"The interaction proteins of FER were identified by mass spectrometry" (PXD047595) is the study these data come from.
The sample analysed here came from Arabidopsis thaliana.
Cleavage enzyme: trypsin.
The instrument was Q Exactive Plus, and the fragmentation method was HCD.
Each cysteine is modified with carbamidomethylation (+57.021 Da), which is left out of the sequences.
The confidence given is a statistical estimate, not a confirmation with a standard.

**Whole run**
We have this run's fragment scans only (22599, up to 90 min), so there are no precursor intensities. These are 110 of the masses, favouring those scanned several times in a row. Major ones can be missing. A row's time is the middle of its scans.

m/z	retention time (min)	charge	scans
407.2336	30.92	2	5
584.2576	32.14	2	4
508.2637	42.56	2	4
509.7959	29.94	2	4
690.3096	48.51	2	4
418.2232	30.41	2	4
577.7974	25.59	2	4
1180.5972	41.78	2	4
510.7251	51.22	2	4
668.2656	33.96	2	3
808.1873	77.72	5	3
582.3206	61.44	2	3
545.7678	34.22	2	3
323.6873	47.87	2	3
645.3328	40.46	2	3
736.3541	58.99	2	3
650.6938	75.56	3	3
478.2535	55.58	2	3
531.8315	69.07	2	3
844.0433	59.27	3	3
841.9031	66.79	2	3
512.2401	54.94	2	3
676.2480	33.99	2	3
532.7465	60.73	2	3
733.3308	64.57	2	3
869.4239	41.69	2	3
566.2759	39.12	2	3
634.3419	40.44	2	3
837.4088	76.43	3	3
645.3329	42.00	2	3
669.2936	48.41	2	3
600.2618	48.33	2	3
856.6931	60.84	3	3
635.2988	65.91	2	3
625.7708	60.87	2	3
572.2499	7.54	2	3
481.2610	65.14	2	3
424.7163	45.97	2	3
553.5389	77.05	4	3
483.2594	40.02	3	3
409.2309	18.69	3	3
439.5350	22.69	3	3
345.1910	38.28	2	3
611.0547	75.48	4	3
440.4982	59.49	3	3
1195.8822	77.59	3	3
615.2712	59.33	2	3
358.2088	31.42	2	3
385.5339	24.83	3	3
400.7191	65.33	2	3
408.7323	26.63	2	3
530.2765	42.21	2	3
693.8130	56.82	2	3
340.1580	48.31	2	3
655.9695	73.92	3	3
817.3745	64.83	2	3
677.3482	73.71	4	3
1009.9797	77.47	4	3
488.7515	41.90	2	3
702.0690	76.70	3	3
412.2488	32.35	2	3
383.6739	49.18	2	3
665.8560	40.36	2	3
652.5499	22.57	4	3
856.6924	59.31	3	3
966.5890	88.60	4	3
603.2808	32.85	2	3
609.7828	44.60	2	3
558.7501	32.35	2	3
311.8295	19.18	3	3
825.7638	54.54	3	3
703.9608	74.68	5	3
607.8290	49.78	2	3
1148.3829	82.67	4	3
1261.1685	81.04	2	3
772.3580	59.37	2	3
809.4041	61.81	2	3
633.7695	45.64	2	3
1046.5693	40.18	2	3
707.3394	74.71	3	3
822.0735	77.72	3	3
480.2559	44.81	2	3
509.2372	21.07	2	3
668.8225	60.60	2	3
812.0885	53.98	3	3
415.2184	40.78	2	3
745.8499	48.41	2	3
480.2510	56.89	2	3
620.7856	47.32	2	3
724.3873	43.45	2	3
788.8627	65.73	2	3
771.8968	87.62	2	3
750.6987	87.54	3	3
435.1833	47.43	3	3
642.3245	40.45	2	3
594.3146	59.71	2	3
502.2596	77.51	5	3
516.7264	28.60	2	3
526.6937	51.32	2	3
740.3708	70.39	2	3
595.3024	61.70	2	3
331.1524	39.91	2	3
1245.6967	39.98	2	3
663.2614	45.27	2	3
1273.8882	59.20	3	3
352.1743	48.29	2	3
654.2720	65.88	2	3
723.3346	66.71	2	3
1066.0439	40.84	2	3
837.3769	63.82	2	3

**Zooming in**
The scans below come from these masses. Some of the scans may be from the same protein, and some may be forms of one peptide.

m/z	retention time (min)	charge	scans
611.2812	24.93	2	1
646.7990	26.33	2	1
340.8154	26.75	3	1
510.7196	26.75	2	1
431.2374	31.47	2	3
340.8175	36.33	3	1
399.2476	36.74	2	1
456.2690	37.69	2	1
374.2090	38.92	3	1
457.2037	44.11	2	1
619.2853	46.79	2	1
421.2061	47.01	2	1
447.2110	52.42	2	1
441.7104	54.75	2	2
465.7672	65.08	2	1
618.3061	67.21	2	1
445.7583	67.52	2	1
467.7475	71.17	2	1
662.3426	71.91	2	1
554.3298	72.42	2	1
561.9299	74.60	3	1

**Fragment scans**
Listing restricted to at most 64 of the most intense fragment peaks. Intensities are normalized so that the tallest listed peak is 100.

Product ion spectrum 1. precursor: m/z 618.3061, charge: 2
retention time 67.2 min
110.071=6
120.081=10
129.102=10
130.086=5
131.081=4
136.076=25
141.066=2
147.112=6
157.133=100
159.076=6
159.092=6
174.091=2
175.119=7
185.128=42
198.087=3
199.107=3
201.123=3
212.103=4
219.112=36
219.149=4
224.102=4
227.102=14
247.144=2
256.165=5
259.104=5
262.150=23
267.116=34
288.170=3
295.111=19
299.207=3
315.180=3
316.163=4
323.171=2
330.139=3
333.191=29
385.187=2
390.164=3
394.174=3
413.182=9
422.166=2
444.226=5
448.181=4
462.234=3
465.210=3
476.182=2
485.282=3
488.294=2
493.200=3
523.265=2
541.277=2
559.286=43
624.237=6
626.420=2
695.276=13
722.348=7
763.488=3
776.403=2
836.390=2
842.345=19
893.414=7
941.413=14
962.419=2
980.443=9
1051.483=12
Rank 1: AIASGNYPEWK
Probability correct: 0.99
Alternative assignments: none
Source protein: Catalase-3 (CAT3, Q42547)
Fragment ions: y1-18 at 129.102; y1-17 at 130.086; internal AS-28 at 131.081; immonium Y at 136.076; internal AS-18 at 141.066; y1 at 147.112; a2 at 157.133; internal AS at 159.076; immonium W at 159.092; b2 at 185.128; internal PE-28 at 199.107; internal PE at 227.102; b3 at 256.165; internal SGN at 259.104; y2-18 at 315.180; y2-17 at 316.163; internal ASGN at 330.139; y2 at 333.191; internal YPE at 390.164; internal PEW at 413.182; internal SGNY at 422.166; y3-18 at 444.226; y3 at 462.234; y4-18 at 541.277; y4 at 559.286; y5 at 722.348; y6 at 836.390; y7 at 893.414; y8 at 980.443; y9 at 1051.483

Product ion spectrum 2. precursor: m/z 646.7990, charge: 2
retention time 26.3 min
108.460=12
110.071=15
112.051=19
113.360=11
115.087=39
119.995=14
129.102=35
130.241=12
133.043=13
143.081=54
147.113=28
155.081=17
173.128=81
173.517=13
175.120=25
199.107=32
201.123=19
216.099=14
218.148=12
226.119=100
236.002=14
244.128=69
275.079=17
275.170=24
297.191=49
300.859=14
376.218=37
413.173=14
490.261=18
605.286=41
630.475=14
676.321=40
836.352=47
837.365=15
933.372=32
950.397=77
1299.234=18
Rank 1: AATVNCADNTGAK
Probability correct: 0.99
Alternative assignments: none
Source protein: Large ribosomal subunit protein uL14x/uL14z/uL14y (RPL23A, P49690)
Fragment ions: a2 at 115.087; y1-18 at 129.102; immonium C(cam) at 133.043; b2 at 143.081; y1 at 147.113; y2-17 at 201.123; internal NT at 216.099; y2 at 218.148; b3-18 at 226.119; b3 at 244.128; internal NC at 275.079; y3 at 275.170; y4 at 376.218; y5 at 490.261; y6 at 605.286; y7 at 676.321; y8 at 836.352; y9-17 at 933.372; y9 at 950.397

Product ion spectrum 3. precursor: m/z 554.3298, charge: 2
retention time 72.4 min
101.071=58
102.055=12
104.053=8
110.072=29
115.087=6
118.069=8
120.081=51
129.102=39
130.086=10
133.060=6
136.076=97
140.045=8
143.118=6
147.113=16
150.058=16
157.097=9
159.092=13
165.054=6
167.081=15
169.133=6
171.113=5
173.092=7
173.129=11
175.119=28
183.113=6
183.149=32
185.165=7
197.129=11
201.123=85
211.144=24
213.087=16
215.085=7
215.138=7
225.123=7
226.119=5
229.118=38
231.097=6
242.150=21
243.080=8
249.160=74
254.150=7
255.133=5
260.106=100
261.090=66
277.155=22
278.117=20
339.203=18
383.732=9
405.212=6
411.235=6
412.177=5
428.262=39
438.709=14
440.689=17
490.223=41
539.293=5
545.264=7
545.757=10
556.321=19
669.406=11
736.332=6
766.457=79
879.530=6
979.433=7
Rank 1: DILPLQPVGR
Probability correct: 0.99
Alternative assignments: none
Source protein: Catalase-3 (CAT3, Q42547) (or a close relative)
Fragment ions: immonium Q at 101.071; y1 at 175.119; a2 at 201.123; b2 at 229.118; internal PVG at 254.150; internal PLQ at 339.203; y7^2 at 383.732; y4-17 at 411.235; y4 at 428.262; y5-17 at 539.293; y5 at 556.321; y6 at 669.406; y7 at 766.457

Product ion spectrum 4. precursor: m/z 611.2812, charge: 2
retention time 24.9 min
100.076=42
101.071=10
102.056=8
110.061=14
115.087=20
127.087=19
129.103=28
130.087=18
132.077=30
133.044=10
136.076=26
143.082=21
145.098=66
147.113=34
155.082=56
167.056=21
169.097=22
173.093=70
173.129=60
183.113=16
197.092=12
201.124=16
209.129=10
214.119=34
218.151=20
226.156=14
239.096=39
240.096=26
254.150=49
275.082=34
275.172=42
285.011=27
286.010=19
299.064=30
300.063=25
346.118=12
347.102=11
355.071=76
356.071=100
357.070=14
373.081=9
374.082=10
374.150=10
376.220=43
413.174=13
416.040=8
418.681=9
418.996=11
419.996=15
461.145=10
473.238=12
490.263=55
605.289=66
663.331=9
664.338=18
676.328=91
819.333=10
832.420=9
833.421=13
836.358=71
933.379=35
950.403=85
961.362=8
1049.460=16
Against scan 2, this peptide measures about 71.04 Da lighter. Shared peaks include scan 2's y2, y3, y4, y5, y6, y7, y8 and y9. Moved by the same mass: scan 2's b3 to 173.093 (b2 here).
Rank 1: ATVNCADNTGAK
Probability correct: 0.99
Alternative assignments: none
Source protein: Large ribosomal subunit protein uL14x/uL14z/uL14y (RPL23A, P49690)
Fragment ions: y1-18 at 129.103; y1-17 at 130.087; immonium C(cam) at 133.044; a2 at 145.098; y1 at 147.113; b2-18 at 155.082; b2 at 173.093; y2-17 at 201.124; internal VN at 214.119; y2 at 218.151; b3-18 at 254.150; internal NC at 275.082; y3 at 275.172; internal NCA at 346.118; internal CAD at 347.102; internal VNC at 374.150; y4 at 376.220; y8^2 at 418.681; internal NCAD at 461.145; y5-17 at 473.238; y5 at 490.263; y6 at 605.289; y7 at 676.328; y8-17 at 819.333; y8 at 836.358; y9-17 at 933.379; y9 at 950.403

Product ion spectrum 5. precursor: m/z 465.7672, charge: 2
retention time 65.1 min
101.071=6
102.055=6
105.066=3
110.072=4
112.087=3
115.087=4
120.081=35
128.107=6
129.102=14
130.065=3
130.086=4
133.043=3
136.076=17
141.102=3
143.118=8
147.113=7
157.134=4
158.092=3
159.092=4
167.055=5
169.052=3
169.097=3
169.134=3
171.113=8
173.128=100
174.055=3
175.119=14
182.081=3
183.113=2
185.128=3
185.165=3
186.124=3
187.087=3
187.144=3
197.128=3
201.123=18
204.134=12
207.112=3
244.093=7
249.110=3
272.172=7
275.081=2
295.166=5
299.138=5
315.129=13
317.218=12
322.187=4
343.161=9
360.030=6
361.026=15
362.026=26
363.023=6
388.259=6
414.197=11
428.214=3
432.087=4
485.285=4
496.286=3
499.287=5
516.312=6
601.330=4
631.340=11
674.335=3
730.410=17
Rank 1: SIVDQALGK
Probability correct: 0.99
Alternative assignments: none
Source protein: Large ribosomal subunit protein uL30x (RPL7C, P60039)
Fragment ions: immonium Q at 101.071; y1-18 at 129.102; y1-17 at 130.086; y1 at 147.113; a2 at 173.128; b2-18 at 183.113; y2-18 at 186.124; b2 at 201.123; y2 at 204.134; internal DQA at 315.129; y3 at 317.218; internal VDQ at 343.161; y4 at 388.259; internal VDQA at 414.197; internal DQAL at 428.214; y5-17 at 499.287; y5 at 516.312; y6 at 631.340; y7 at 730.410

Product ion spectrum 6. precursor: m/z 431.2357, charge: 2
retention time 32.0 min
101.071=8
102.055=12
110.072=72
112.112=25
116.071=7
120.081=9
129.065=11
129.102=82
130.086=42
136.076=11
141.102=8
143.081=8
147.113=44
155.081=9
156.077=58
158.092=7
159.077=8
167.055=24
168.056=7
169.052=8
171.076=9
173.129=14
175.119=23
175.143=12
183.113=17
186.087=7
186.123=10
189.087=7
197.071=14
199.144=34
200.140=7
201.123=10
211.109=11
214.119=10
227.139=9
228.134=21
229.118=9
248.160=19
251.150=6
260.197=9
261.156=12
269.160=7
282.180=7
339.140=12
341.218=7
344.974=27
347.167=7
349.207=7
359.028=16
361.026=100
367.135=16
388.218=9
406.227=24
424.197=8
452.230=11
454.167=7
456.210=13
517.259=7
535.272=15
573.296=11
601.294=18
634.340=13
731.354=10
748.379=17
Rank 1: INVEGTTK
Probability correct: 0.99
Alternative assignments: none
Source protein: Very-long-chain 3-oxoacyl-CoA reductase 1 (KCR1, Q8L9C4)
Fragment ions: immonium E at 102.055; y1-18 at 129.102; y1-17 at 130.086; y1 at 147.113; a2 at 200.140; b2-17 at 211.109; b2 at 228.134; y2 at 248.160; y3 at 349.207; y4-18 at 388.218; y4 at 406.227; y5-18 at 517.259; y5 at 535.272; y6 at 634.340; y7-17 at 731.354; y7 at 748.379

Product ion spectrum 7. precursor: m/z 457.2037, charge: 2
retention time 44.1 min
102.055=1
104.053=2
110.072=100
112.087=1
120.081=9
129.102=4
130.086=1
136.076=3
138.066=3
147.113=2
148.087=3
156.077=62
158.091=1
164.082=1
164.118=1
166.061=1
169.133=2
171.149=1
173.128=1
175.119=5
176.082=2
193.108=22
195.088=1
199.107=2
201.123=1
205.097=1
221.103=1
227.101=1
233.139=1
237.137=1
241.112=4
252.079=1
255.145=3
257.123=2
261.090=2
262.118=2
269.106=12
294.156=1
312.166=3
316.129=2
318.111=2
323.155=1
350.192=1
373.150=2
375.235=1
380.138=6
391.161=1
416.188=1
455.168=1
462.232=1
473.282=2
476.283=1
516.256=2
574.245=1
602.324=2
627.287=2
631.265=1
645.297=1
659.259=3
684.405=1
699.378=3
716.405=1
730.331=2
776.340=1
Rank 1: HMEGFGVH
Probability correct: 0.99
Alternative assignments: none
Source protein: Catalase-3 (CAT3, Q42547)
Fragment ions: immonium E at 102.055; immonium M at 104.053; immonium H at 110.072; immonium F at 120.081; y1-18 at 138.066; y1 at 156.077; internal GF at 205.097; a2 at 241.112; y2 at 255.145; internal ME at 261.090; internal GFG at 262.118; b2 at 269.106; y3-18 at 294.156; y3 at 312.166; internal MEG at 318.111; y6^2 at 323.155; b3-18 at 380.138; internal EGFG at 391.161; b4 at 455.168; y5 at 516.256; y6-18 at 627.287; a6 at 631.265; y6 at 645.297; b6 at 659.259; y7 at 776.340

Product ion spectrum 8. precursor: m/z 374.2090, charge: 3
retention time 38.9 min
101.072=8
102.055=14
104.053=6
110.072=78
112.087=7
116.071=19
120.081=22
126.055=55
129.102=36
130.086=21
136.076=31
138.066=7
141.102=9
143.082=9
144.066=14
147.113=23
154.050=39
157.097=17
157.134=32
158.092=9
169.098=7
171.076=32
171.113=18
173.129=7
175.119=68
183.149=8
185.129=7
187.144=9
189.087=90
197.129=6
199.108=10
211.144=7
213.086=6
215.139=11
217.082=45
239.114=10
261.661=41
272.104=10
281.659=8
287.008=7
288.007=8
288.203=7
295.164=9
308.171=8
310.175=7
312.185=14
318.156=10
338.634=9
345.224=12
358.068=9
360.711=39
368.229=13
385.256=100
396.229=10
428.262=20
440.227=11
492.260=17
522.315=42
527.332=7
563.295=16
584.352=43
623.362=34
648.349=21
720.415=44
Rank 1: SELAPTHPIR
Probability correct: 0.99
Alternative assignments: none
Source protein: 14-3-3-like protein GF14 chi (GRF1, P42643)
Fragment ions: immonium E at 102.055; immonium H at 110.072; immonium R-17 at 112.087; internal AP-28 at 141.102; internal LA-28 at 157.134; y1-17 at 158.092; internal AP at 169.098; internal PT-28 at 171.113; y1 at 175.119; internal PI-28 at 183.149; internal LA at 185.129; a2 at 189.087; internal PT at 199.108; internal PI at 211.144; b2 at 217.082; internal TH at 239.114; y4^2 at 261.661; y2 at 288.203; y5^2 at 312.185; y6^2 at 360.711; y3-17 at 368.229; y3 at 385.256; y7^2 at 396.229; y4 at 522.315; y5 at 623.362; y6 at 720.415

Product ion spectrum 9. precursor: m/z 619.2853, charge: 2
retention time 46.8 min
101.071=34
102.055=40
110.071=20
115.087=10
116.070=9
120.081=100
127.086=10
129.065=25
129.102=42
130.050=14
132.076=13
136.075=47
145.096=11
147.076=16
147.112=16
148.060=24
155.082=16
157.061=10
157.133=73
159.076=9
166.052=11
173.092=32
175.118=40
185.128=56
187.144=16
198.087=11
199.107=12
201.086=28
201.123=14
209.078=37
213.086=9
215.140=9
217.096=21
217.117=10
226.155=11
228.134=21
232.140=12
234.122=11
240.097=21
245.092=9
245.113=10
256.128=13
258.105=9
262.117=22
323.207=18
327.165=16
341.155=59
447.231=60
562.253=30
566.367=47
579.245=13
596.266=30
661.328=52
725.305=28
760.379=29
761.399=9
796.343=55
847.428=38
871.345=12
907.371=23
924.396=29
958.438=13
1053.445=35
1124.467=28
Rank 1: LAEQAERYEE
Probability correct: 0.90
Alternative assignments: none
Source protein: 14-3-3-like protein GF14 chi (GRF1, P42643) (or a close relative)
Fragment ions: immonium Q at 101.071; immonium E at 102.055; y1-18 at 130.050; immonium Y at 136.075; y1 at 148.060; a2 at 157.133; b2 at 185.128; y4-17 at 579.245; y4 at 596.266; y5 at 725.305; y6 at 796.343; y7-17 at 907.371; y7 at 924.396; y8 at 1053.445; y9 at 1124.467

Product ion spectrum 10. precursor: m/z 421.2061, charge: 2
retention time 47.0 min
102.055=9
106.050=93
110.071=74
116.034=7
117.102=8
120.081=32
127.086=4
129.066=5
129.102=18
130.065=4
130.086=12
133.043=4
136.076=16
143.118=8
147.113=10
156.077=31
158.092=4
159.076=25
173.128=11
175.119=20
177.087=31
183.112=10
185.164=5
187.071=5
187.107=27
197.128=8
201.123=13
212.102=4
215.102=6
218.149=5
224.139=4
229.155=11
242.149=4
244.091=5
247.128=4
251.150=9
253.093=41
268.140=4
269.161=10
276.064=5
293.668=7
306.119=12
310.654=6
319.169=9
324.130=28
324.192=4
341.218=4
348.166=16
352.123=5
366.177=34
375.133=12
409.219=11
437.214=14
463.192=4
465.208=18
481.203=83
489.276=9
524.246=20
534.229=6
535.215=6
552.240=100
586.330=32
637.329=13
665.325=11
Rank 1: DLHDAIAS
Probability correct: 0.98
Alternative assignments: none
Source protein: Catalase-3 (CAT3, Q42547)
Fragment ions: y1 at 106.050; immonium H at 110.071; y2-18 at 159.076; y2 at 177.087; internal DA at 187.071; a2 at 201.123; internal LH at 251.150; internal HD at 253.093; internal HDA at 324.130; b3-18 at 348.166; b3 at 366.177; internal LHDA at 437.214; b4-18 at 463.192; b4 at 481.203; a5 at 524.246; b5-18 at 534.229; b5 at 552.240; a6 at 637.329; b6 at 665.325

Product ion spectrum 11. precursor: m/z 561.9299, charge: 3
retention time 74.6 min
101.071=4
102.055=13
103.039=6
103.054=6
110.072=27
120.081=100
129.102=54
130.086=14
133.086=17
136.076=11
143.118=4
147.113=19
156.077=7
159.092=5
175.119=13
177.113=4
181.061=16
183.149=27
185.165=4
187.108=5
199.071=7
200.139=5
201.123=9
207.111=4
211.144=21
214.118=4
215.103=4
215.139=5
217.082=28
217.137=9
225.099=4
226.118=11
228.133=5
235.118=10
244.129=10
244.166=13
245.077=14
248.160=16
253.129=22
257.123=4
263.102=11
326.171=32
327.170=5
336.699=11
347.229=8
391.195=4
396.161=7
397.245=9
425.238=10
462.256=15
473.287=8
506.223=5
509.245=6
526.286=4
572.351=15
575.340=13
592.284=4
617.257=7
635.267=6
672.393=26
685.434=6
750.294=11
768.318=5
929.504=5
Rank 1: DEDKFDFDPLDVTK
Probability correct: 0.99
Alternative assignments: none
Source protein: Catalase-3 (CAT3, Q42547) (or a close relative)
Fragment ions: immonium E at 102.055; immonium F at 120.081; y1-18 at 129.102; y1-17 at 130.086; y1 at 147.113; a2 at 217.082; b2 at 245.077; y2 at 248.160; internal DPL at 326.171; y6^2 at 336.699; y3 at 347.229; internal DKF at 391.195; internal PLDV at 425.238; y4 at 462.256; internal DKFD at 506.223; internal PLDVT at 526.286; y5 at 575.340; b5-18 at 617.257; b5 at 635.267; y6 at 672.393; b6 at 750.294

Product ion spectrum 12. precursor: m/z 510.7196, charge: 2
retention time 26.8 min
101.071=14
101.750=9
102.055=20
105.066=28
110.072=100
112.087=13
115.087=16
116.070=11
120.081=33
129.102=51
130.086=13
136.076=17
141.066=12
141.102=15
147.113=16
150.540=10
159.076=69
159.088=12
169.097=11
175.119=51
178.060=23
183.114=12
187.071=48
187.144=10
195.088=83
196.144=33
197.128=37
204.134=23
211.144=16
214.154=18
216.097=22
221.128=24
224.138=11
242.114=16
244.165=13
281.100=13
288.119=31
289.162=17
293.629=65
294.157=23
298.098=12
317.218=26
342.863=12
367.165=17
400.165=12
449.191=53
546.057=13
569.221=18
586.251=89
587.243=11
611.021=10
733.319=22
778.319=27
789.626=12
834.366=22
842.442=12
Rank 1: DATFHCNR
Probability correct: 0.99
Alternative assignments: none
Source protein: Subtilisin-like protease SBT5.3 (AIR3, Q9ZSP5)
Fragment ions: immonium H at 110.072; immonium R-17 at 112.087; immonium F at 120.081; a2 at 159.076; y1 at 175.119; b2 at 187.071; b3 at 288.119; y2 at 289.162; y4^2 at 293.629; internal HC at 298.098; y5^2 at 367.165; y3 at 449.191; y4-17 at 569.221; y4 at 586.251; y5 at 733.319; y6 at 834.366

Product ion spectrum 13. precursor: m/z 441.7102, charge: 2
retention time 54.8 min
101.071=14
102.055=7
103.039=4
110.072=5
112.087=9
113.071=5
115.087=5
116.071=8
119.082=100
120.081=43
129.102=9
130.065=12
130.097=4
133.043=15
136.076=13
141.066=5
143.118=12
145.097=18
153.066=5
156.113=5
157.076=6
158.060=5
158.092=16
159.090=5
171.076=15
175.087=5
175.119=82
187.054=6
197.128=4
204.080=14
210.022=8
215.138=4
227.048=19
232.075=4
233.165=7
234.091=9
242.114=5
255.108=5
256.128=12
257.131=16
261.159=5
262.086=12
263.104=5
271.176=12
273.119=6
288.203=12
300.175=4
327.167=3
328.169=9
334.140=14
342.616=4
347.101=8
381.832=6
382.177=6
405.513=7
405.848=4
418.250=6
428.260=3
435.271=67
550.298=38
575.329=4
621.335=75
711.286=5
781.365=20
Rank 1: TCADFLR
Probability correct: 0.99
Alternative assignments: none
Source protein: Catalase-3 (CAT3, Q42547) (or a close relative)
Fragment ions: immonium R-17 at 112.087; immonium F at 120.081; immonium C(cam) at 133.043; y1-17 at 158.092; y1 at 175.119; internal CA-28 at 204.080; internal CA at 232.075; internal FL-28 at 233.165; a2 at 234.091; internal FL at 261.159; b2 at 262.086; internal DF at 263.104; y2-17 at 271.176; y2 at 288.203; internal ADF at 334.140; internal CAD at 347.101; y6-18^2 at 382.177; y3 at 435.271; y4 at 550.298; y5 at 621.335; y6 at 781.365

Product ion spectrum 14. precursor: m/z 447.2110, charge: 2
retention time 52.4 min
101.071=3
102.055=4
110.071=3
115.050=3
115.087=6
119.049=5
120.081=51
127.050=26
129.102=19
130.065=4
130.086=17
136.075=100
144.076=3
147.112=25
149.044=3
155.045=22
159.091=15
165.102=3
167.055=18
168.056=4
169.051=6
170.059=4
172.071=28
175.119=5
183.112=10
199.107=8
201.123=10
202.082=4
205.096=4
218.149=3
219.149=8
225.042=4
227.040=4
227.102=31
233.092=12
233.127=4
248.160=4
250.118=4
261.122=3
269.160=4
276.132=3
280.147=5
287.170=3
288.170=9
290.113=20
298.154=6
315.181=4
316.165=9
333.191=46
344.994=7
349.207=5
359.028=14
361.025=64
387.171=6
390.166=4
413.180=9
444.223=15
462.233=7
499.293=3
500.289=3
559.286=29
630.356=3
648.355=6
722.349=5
Compared with scan 1, the neutral mass is about 342.19 Da lighter. The peaks in common include that scan's y1, y2, y3, y4 and y5.
Rank 1: GNYPEWK
Probability correct: 0.99
Alternative assignments: none
Source protein: Catalase-3 (CAT3, Q42547) (or a close relative)
Fragment ions: immonium E at 102.055; y1-18 at 129.102; y1-17 at 130.086; immonium Y at 136.075; a2 at 144.076; y1 at 147.112; b2-17 at 155.045; immonium W at 159.091; b2 at 172.071; internal PE-28 at 199.107; internal PE at 227.102; internal YP-28 at 233.127; internal YP at 261.122; y4^2 at 280.147; y2-18 at 315.181; y2-17 at 316.165; y2 at 333.191; internal YPE at 390.166; internal PEW at 413.180; y3-18 at 444.223; y3 at 462.233; y4 at 559.286; y5 at 722.349

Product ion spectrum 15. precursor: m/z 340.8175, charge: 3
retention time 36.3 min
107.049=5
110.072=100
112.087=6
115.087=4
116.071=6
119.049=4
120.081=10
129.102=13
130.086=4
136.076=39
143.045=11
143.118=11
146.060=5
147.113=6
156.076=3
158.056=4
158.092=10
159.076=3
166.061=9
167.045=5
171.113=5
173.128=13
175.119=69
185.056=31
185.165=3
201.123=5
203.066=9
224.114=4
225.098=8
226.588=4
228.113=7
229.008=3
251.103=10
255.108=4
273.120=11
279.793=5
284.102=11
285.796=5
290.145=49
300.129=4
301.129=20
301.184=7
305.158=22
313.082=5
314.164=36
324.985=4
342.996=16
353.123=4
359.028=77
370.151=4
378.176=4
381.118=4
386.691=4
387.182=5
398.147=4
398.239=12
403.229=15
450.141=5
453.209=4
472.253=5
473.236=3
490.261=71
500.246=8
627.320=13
Rank 1: unassigned

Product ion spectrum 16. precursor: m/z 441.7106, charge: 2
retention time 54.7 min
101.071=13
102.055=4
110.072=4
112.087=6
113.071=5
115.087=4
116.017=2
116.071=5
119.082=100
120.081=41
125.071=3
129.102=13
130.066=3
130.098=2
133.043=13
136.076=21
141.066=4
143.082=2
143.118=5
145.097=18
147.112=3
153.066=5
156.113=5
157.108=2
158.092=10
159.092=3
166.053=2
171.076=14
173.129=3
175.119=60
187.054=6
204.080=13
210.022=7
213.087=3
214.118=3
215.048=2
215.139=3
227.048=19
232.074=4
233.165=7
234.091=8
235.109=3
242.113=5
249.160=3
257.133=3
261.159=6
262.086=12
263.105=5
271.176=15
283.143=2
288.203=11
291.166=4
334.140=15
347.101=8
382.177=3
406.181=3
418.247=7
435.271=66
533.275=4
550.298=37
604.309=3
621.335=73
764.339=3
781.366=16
Same precursor as scan 13 and at about the same time. Recurring here: scan 13's b2, y1, y2, y3, y4, y5 and y6.
Rank 1: TCADFLR
Probability correct: 0.99
Alternative assignments: none
Source protein: Catalase-3 (CAT3, Q42547) (or a close relative)
Fragment ions: immonium R-17 at 112.087; immonium F at 120.081; immonium C(cam) at 133.043; y1-18 at 157.108; y1-17 at 158.092; y1 at 175.119; internal CA-28 at 204.080; internal CA at 232.074; internal FL-28 at 233.165; a2 at 234.091; internal DF-28 at 235.109; internal FL at 261.159; b2 at 262.086; internal DF at 263.105; y2-17 at 271.176; y2 at 288.203; internal ADF at 334.140; internal CAD at 347.101; y6-18^2 at 382.177; y3-17 at 418.247; y3 at 435.271; y4-17 at 533.275; y4 at 550.298; y5-17 at 604.309; y5 at 621.335; y6-17 at 764.339; y6 at 781.366

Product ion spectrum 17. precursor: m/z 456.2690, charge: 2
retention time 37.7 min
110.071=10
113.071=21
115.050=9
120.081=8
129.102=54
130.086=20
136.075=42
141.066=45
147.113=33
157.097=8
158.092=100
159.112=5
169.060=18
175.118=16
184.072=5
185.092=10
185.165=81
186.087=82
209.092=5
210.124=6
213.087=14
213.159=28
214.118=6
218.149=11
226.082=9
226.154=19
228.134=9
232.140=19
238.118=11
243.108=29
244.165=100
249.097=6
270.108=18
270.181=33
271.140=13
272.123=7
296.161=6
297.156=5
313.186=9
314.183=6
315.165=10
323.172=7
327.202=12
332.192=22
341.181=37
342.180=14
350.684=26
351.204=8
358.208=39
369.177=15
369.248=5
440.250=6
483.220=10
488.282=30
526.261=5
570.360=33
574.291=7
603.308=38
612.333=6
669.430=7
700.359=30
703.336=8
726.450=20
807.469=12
Rank 1: NAGVIVNPK
Probability correct: 0.99
Alternative assignments: none
Source protein: Large ribosomal subunit protein uL14x/uL14z/uL14y (RPL23A, P49690)
Fragment ions: y1-18 at 129.102; y1-17 at 130.086; y1 at 147.113; internal GV at 157.097; a2 at 158.092; b2-17 at 169.060; internal VI-28 at 185.165; b2 at 186.087; internal VI at 213.159; internal VN at 214.118; b3-17 at 226.082; y2-18 at 226.154; internal AGV at 228.134; b3 at 243.108; y2 at 244.165; internal GVI at 270.181; a4 at 314.183; internal IVN at 327.202; y3-17 at 341.181; b4 at 342.180; y3 at 358.208; internal GVIV at 369.248; y4-17 at 440.250; y5 at 570.360; y6 at 669.430; y7 at 726.450

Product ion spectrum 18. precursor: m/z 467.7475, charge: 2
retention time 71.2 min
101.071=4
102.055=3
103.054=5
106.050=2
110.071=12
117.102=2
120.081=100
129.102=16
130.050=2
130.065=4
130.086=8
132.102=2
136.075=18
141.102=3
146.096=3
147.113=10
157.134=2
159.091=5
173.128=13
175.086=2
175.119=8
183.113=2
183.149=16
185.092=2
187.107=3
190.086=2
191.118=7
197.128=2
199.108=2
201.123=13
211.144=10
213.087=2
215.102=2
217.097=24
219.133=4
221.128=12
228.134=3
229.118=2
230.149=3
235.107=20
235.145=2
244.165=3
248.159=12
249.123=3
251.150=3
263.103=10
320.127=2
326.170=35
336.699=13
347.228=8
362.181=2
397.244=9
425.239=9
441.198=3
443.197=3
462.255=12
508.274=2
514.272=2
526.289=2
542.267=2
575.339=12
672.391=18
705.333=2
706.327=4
Against scan 11, the neutral mass is about 749.29 Da lighter. The peaks in common include that scan's y1, y2, y3, y4, y5, y6 and y6^2.
Rank 1: FDPLDVTK
Probability correct: 0.99
Alternative assignments: none
Source protein: Catalase-3 (CAT3, Q42547) (or a close relative)
Fragment ions: immonium F at 120.081; y1-18 at 129.102; y1-17 at 130.086; y1 at 147.113; internal VT-28 at 173.128; internal VT-18 at 183.113; internal PL-28 at 183.149; internal DP-28 at 185.092; internal DV-28 at 187.107; internal VT at 201.123; internal PL at 211.144; internal DP at 213.087; internal DV at 215.102; internal LD at 229.118; y2-18 at 230.149; a2 at 235.107; y2 at 248.159; b2 at 263.103; internal DPL at 326.170; y6^2 at 336.699; y3 at 347.228; internal PLDV at 425.239; internal DPLD at 441.198; y4 at 462.255; internal PLDVT at 526.289; y5 at 575.339; y6 at 672.391

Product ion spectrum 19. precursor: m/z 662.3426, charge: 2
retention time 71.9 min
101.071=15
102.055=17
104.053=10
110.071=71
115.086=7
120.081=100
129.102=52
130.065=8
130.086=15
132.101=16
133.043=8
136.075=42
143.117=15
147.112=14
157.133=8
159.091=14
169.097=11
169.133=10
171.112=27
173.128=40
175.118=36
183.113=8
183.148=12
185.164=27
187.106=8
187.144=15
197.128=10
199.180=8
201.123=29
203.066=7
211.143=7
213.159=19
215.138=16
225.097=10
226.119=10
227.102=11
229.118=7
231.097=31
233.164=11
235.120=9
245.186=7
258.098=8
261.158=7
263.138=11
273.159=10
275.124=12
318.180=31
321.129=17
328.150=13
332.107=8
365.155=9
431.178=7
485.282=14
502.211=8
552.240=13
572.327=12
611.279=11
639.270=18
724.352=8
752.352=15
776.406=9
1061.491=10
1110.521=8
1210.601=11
Rank 1: ISDEVAHPETLL
Probability correct: 0.70
Alternative assignments: none
Source protein: MLP-like protein 34 (MLP34, Q9SSK7), if the peptide is right
Fragment ions: immonium E at 102.055; immonium H at 110.071; y1 at 132.101; a2 at 173.128; b2-18 at 183.113; b2 at 201.123; y2 at 245.186; internal PET at 328.150; internal SDE at 332.107; internal SDEV at 431.178; y5 at 572.327; b7 at 752.352; b10-18 at 1061.491; y11 at 1210.601

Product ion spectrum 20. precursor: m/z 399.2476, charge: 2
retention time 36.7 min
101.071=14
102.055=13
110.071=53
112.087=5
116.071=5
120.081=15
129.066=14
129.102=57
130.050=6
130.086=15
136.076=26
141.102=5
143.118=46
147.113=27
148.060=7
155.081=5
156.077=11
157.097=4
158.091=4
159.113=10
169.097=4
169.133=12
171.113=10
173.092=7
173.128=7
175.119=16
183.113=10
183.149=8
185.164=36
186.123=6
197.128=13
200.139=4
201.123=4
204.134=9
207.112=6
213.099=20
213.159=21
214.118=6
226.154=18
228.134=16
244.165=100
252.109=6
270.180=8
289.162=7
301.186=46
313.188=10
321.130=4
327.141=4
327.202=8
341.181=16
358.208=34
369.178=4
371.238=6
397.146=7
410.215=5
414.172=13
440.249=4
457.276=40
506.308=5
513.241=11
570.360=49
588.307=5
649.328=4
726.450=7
Against scan 17, this peptide measures about 114.04 Da lighter. Shared peaks include scan 17's y1, y2, y3, y5 and y7. Moved by the same mass: that scan's b3 to 129.066 (b2 here), b4 to 228.134 (b3 here).
Rank 1: AGVIVNPK
Probability correct: 0.99
Alternative assignments: none
Source protein: Large ribosomal subunit protein uL14x/uL14z/uL14y (RPL23A, P49690)
Fragment ions: a2 at 101.071; b2 at 129.066; y1-18 at 129.102; y1-17 at 130.086; y1 at 147.113; a3 at 200.139; y2-18 at 226.154; b3 at 228.134; y2 at 244.165; internal GVI at 270.180; internal IVN at 327.202; y3-17 at 341.181; y3 at 358.208; y4-17 at 440.249; y4 at 457.276; y5 at 570.360; y7 at 726.450

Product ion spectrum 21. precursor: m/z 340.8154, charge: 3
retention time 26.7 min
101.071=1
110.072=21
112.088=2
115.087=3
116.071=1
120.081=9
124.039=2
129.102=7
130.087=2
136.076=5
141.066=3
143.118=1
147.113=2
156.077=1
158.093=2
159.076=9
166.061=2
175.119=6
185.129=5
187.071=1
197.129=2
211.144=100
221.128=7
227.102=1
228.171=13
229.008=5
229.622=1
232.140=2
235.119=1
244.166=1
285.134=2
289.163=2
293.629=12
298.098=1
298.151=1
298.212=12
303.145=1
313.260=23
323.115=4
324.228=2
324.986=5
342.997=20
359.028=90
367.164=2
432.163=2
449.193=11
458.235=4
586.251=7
The same neutral mass as scan 12, at another charge and at about the same time. Recurring here: that scan's b2, y1, y2, y3, y4, y4^2 and y5^2.
Rank 1: DATFHCNR
Probability correct: 0.99
Alternative assignments: none
Source protein: Subtilisin-like protease SBT5.3 (AIR3, Q9ZSP5)
Fragment ions: immonium H at 110.072; immonium R-17 at 112.088; immonium F at 120.081; y1-17 at 158.093; a2 at 159.076; y1 at 175.119; b2 at 187.071; y2 at 289.163; y4^2 at 293.629; y5^2 at 367.164; y3-17 at 432.163; y3 at 449.193; y4 at 586.251

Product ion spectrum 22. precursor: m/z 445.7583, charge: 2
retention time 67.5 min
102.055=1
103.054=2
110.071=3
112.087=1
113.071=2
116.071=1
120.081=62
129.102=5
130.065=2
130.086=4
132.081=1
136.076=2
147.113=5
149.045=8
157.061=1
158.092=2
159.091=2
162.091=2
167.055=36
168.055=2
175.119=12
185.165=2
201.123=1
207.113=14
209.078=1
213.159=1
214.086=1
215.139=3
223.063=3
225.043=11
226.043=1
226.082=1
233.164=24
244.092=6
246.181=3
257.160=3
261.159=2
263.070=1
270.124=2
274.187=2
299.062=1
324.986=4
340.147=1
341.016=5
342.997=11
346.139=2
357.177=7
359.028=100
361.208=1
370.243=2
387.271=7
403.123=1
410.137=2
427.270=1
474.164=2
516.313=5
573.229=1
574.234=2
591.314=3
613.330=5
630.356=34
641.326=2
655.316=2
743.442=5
Rank 1: FINELVR
Probability correct: 0.99
Alternative assignments: none
Source protein: Large ribosomal subunit protein uL30x (RPL7C, P60039) (or a close relative)
Fragment ions: immonium E at 102.055; immonium R-17 at 112.087; immonium F at 120.081; y1-17 at 158.092; y1 at 175.119; a2 at 233.164; y2-17 at 257.160; b2 at 261.159; y2 at 274.187; internal INE at 357.177; y3-17 at 370.243; y3 at 387.271; y4 at 516.313; y5-17 at 613.330; y5 at 630.356; y6 at 743.442

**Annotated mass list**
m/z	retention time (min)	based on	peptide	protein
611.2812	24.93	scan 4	ATVNCADNTGAK	RPL23A
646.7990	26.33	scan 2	AATVNCADNTGAK	RPL23A
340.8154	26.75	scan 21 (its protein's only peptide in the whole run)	DATFHCNR	AIR3 (rests on one peptide)
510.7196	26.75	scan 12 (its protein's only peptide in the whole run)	DATFHCNR	AIR3 (rests on one peptide)
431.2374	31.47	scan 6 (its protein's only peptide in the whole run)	INVEGTTK	KCR1 (rests on one peptide)
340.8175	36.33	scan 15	unknown	-
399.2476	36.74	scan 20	AGVIVNPK	RPL23A
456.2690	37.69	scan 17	NAGVIVNPK	RPL23A
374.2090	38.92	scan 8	SELAPTHPIR	GRF1
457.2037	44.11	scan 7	HMEGFGVH	CAT3
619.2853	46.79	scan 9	LAEQAERYEE	GRF1 (or a close relative)
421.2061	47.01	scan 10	DLHDAIAS	CAT3
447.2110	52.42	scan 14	GNYPEWK	CAT3 (or a close relative)
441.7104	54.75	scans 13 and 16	TCADFLR	CAT3 (or a close relative)
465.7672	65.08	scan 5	SIVDQALGK	RPL7C
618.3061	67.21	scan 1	AIASGNYPEWK	CAT3
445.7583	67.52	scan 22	FINELVR	RPL7C (or a close relative)
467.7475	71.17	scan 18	FDPLDVTK	CAT3 (or a close relative)
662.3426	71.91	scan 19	ISDEVAHPETLL (uncertain)	MLP34, if the peptide is right
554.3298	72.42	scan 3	DILPLQPVGR	CAT3 (or a close relative)
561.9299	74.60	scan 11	DEDKFDFDPLDVTK	CAT3 (or a close relative)

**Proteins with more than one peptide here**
- Scans 1, 3, 7, 10, 11, 13, 14, 16 and 18: 8 peptides of Catalase-3 (CAT3, Q42547). These scans cover residues 85-91, 201-208, 254-268, 278-291 and 296-305 of its 492 residues. 5 of the peptides could also come from a close relative.
- Scans 2, 4, 17 and 20: 4 peptides of Large ribosomal subunit protein uL14x/uL14z/uL14y (RPL23A, P49690). These scans cover residues 23-35 and 101-109 of its 140 residues.
- Scans 5 and 22: 2 peptides of Large ribosomal subunit protein uL30x (RPL7C, P60039). These scans cover residues 167-175 and 233-239 of its 242 residues. 1 of the peptides could also come from a close relative.
- Scans 8 and 9: 2 peptides of 14-3-3-like protein GF14 chi (GRF1, P42643). These scans cover residues 19-28 and 169-178 of its 267 residues. 1 of the peptides could also come from a close relative.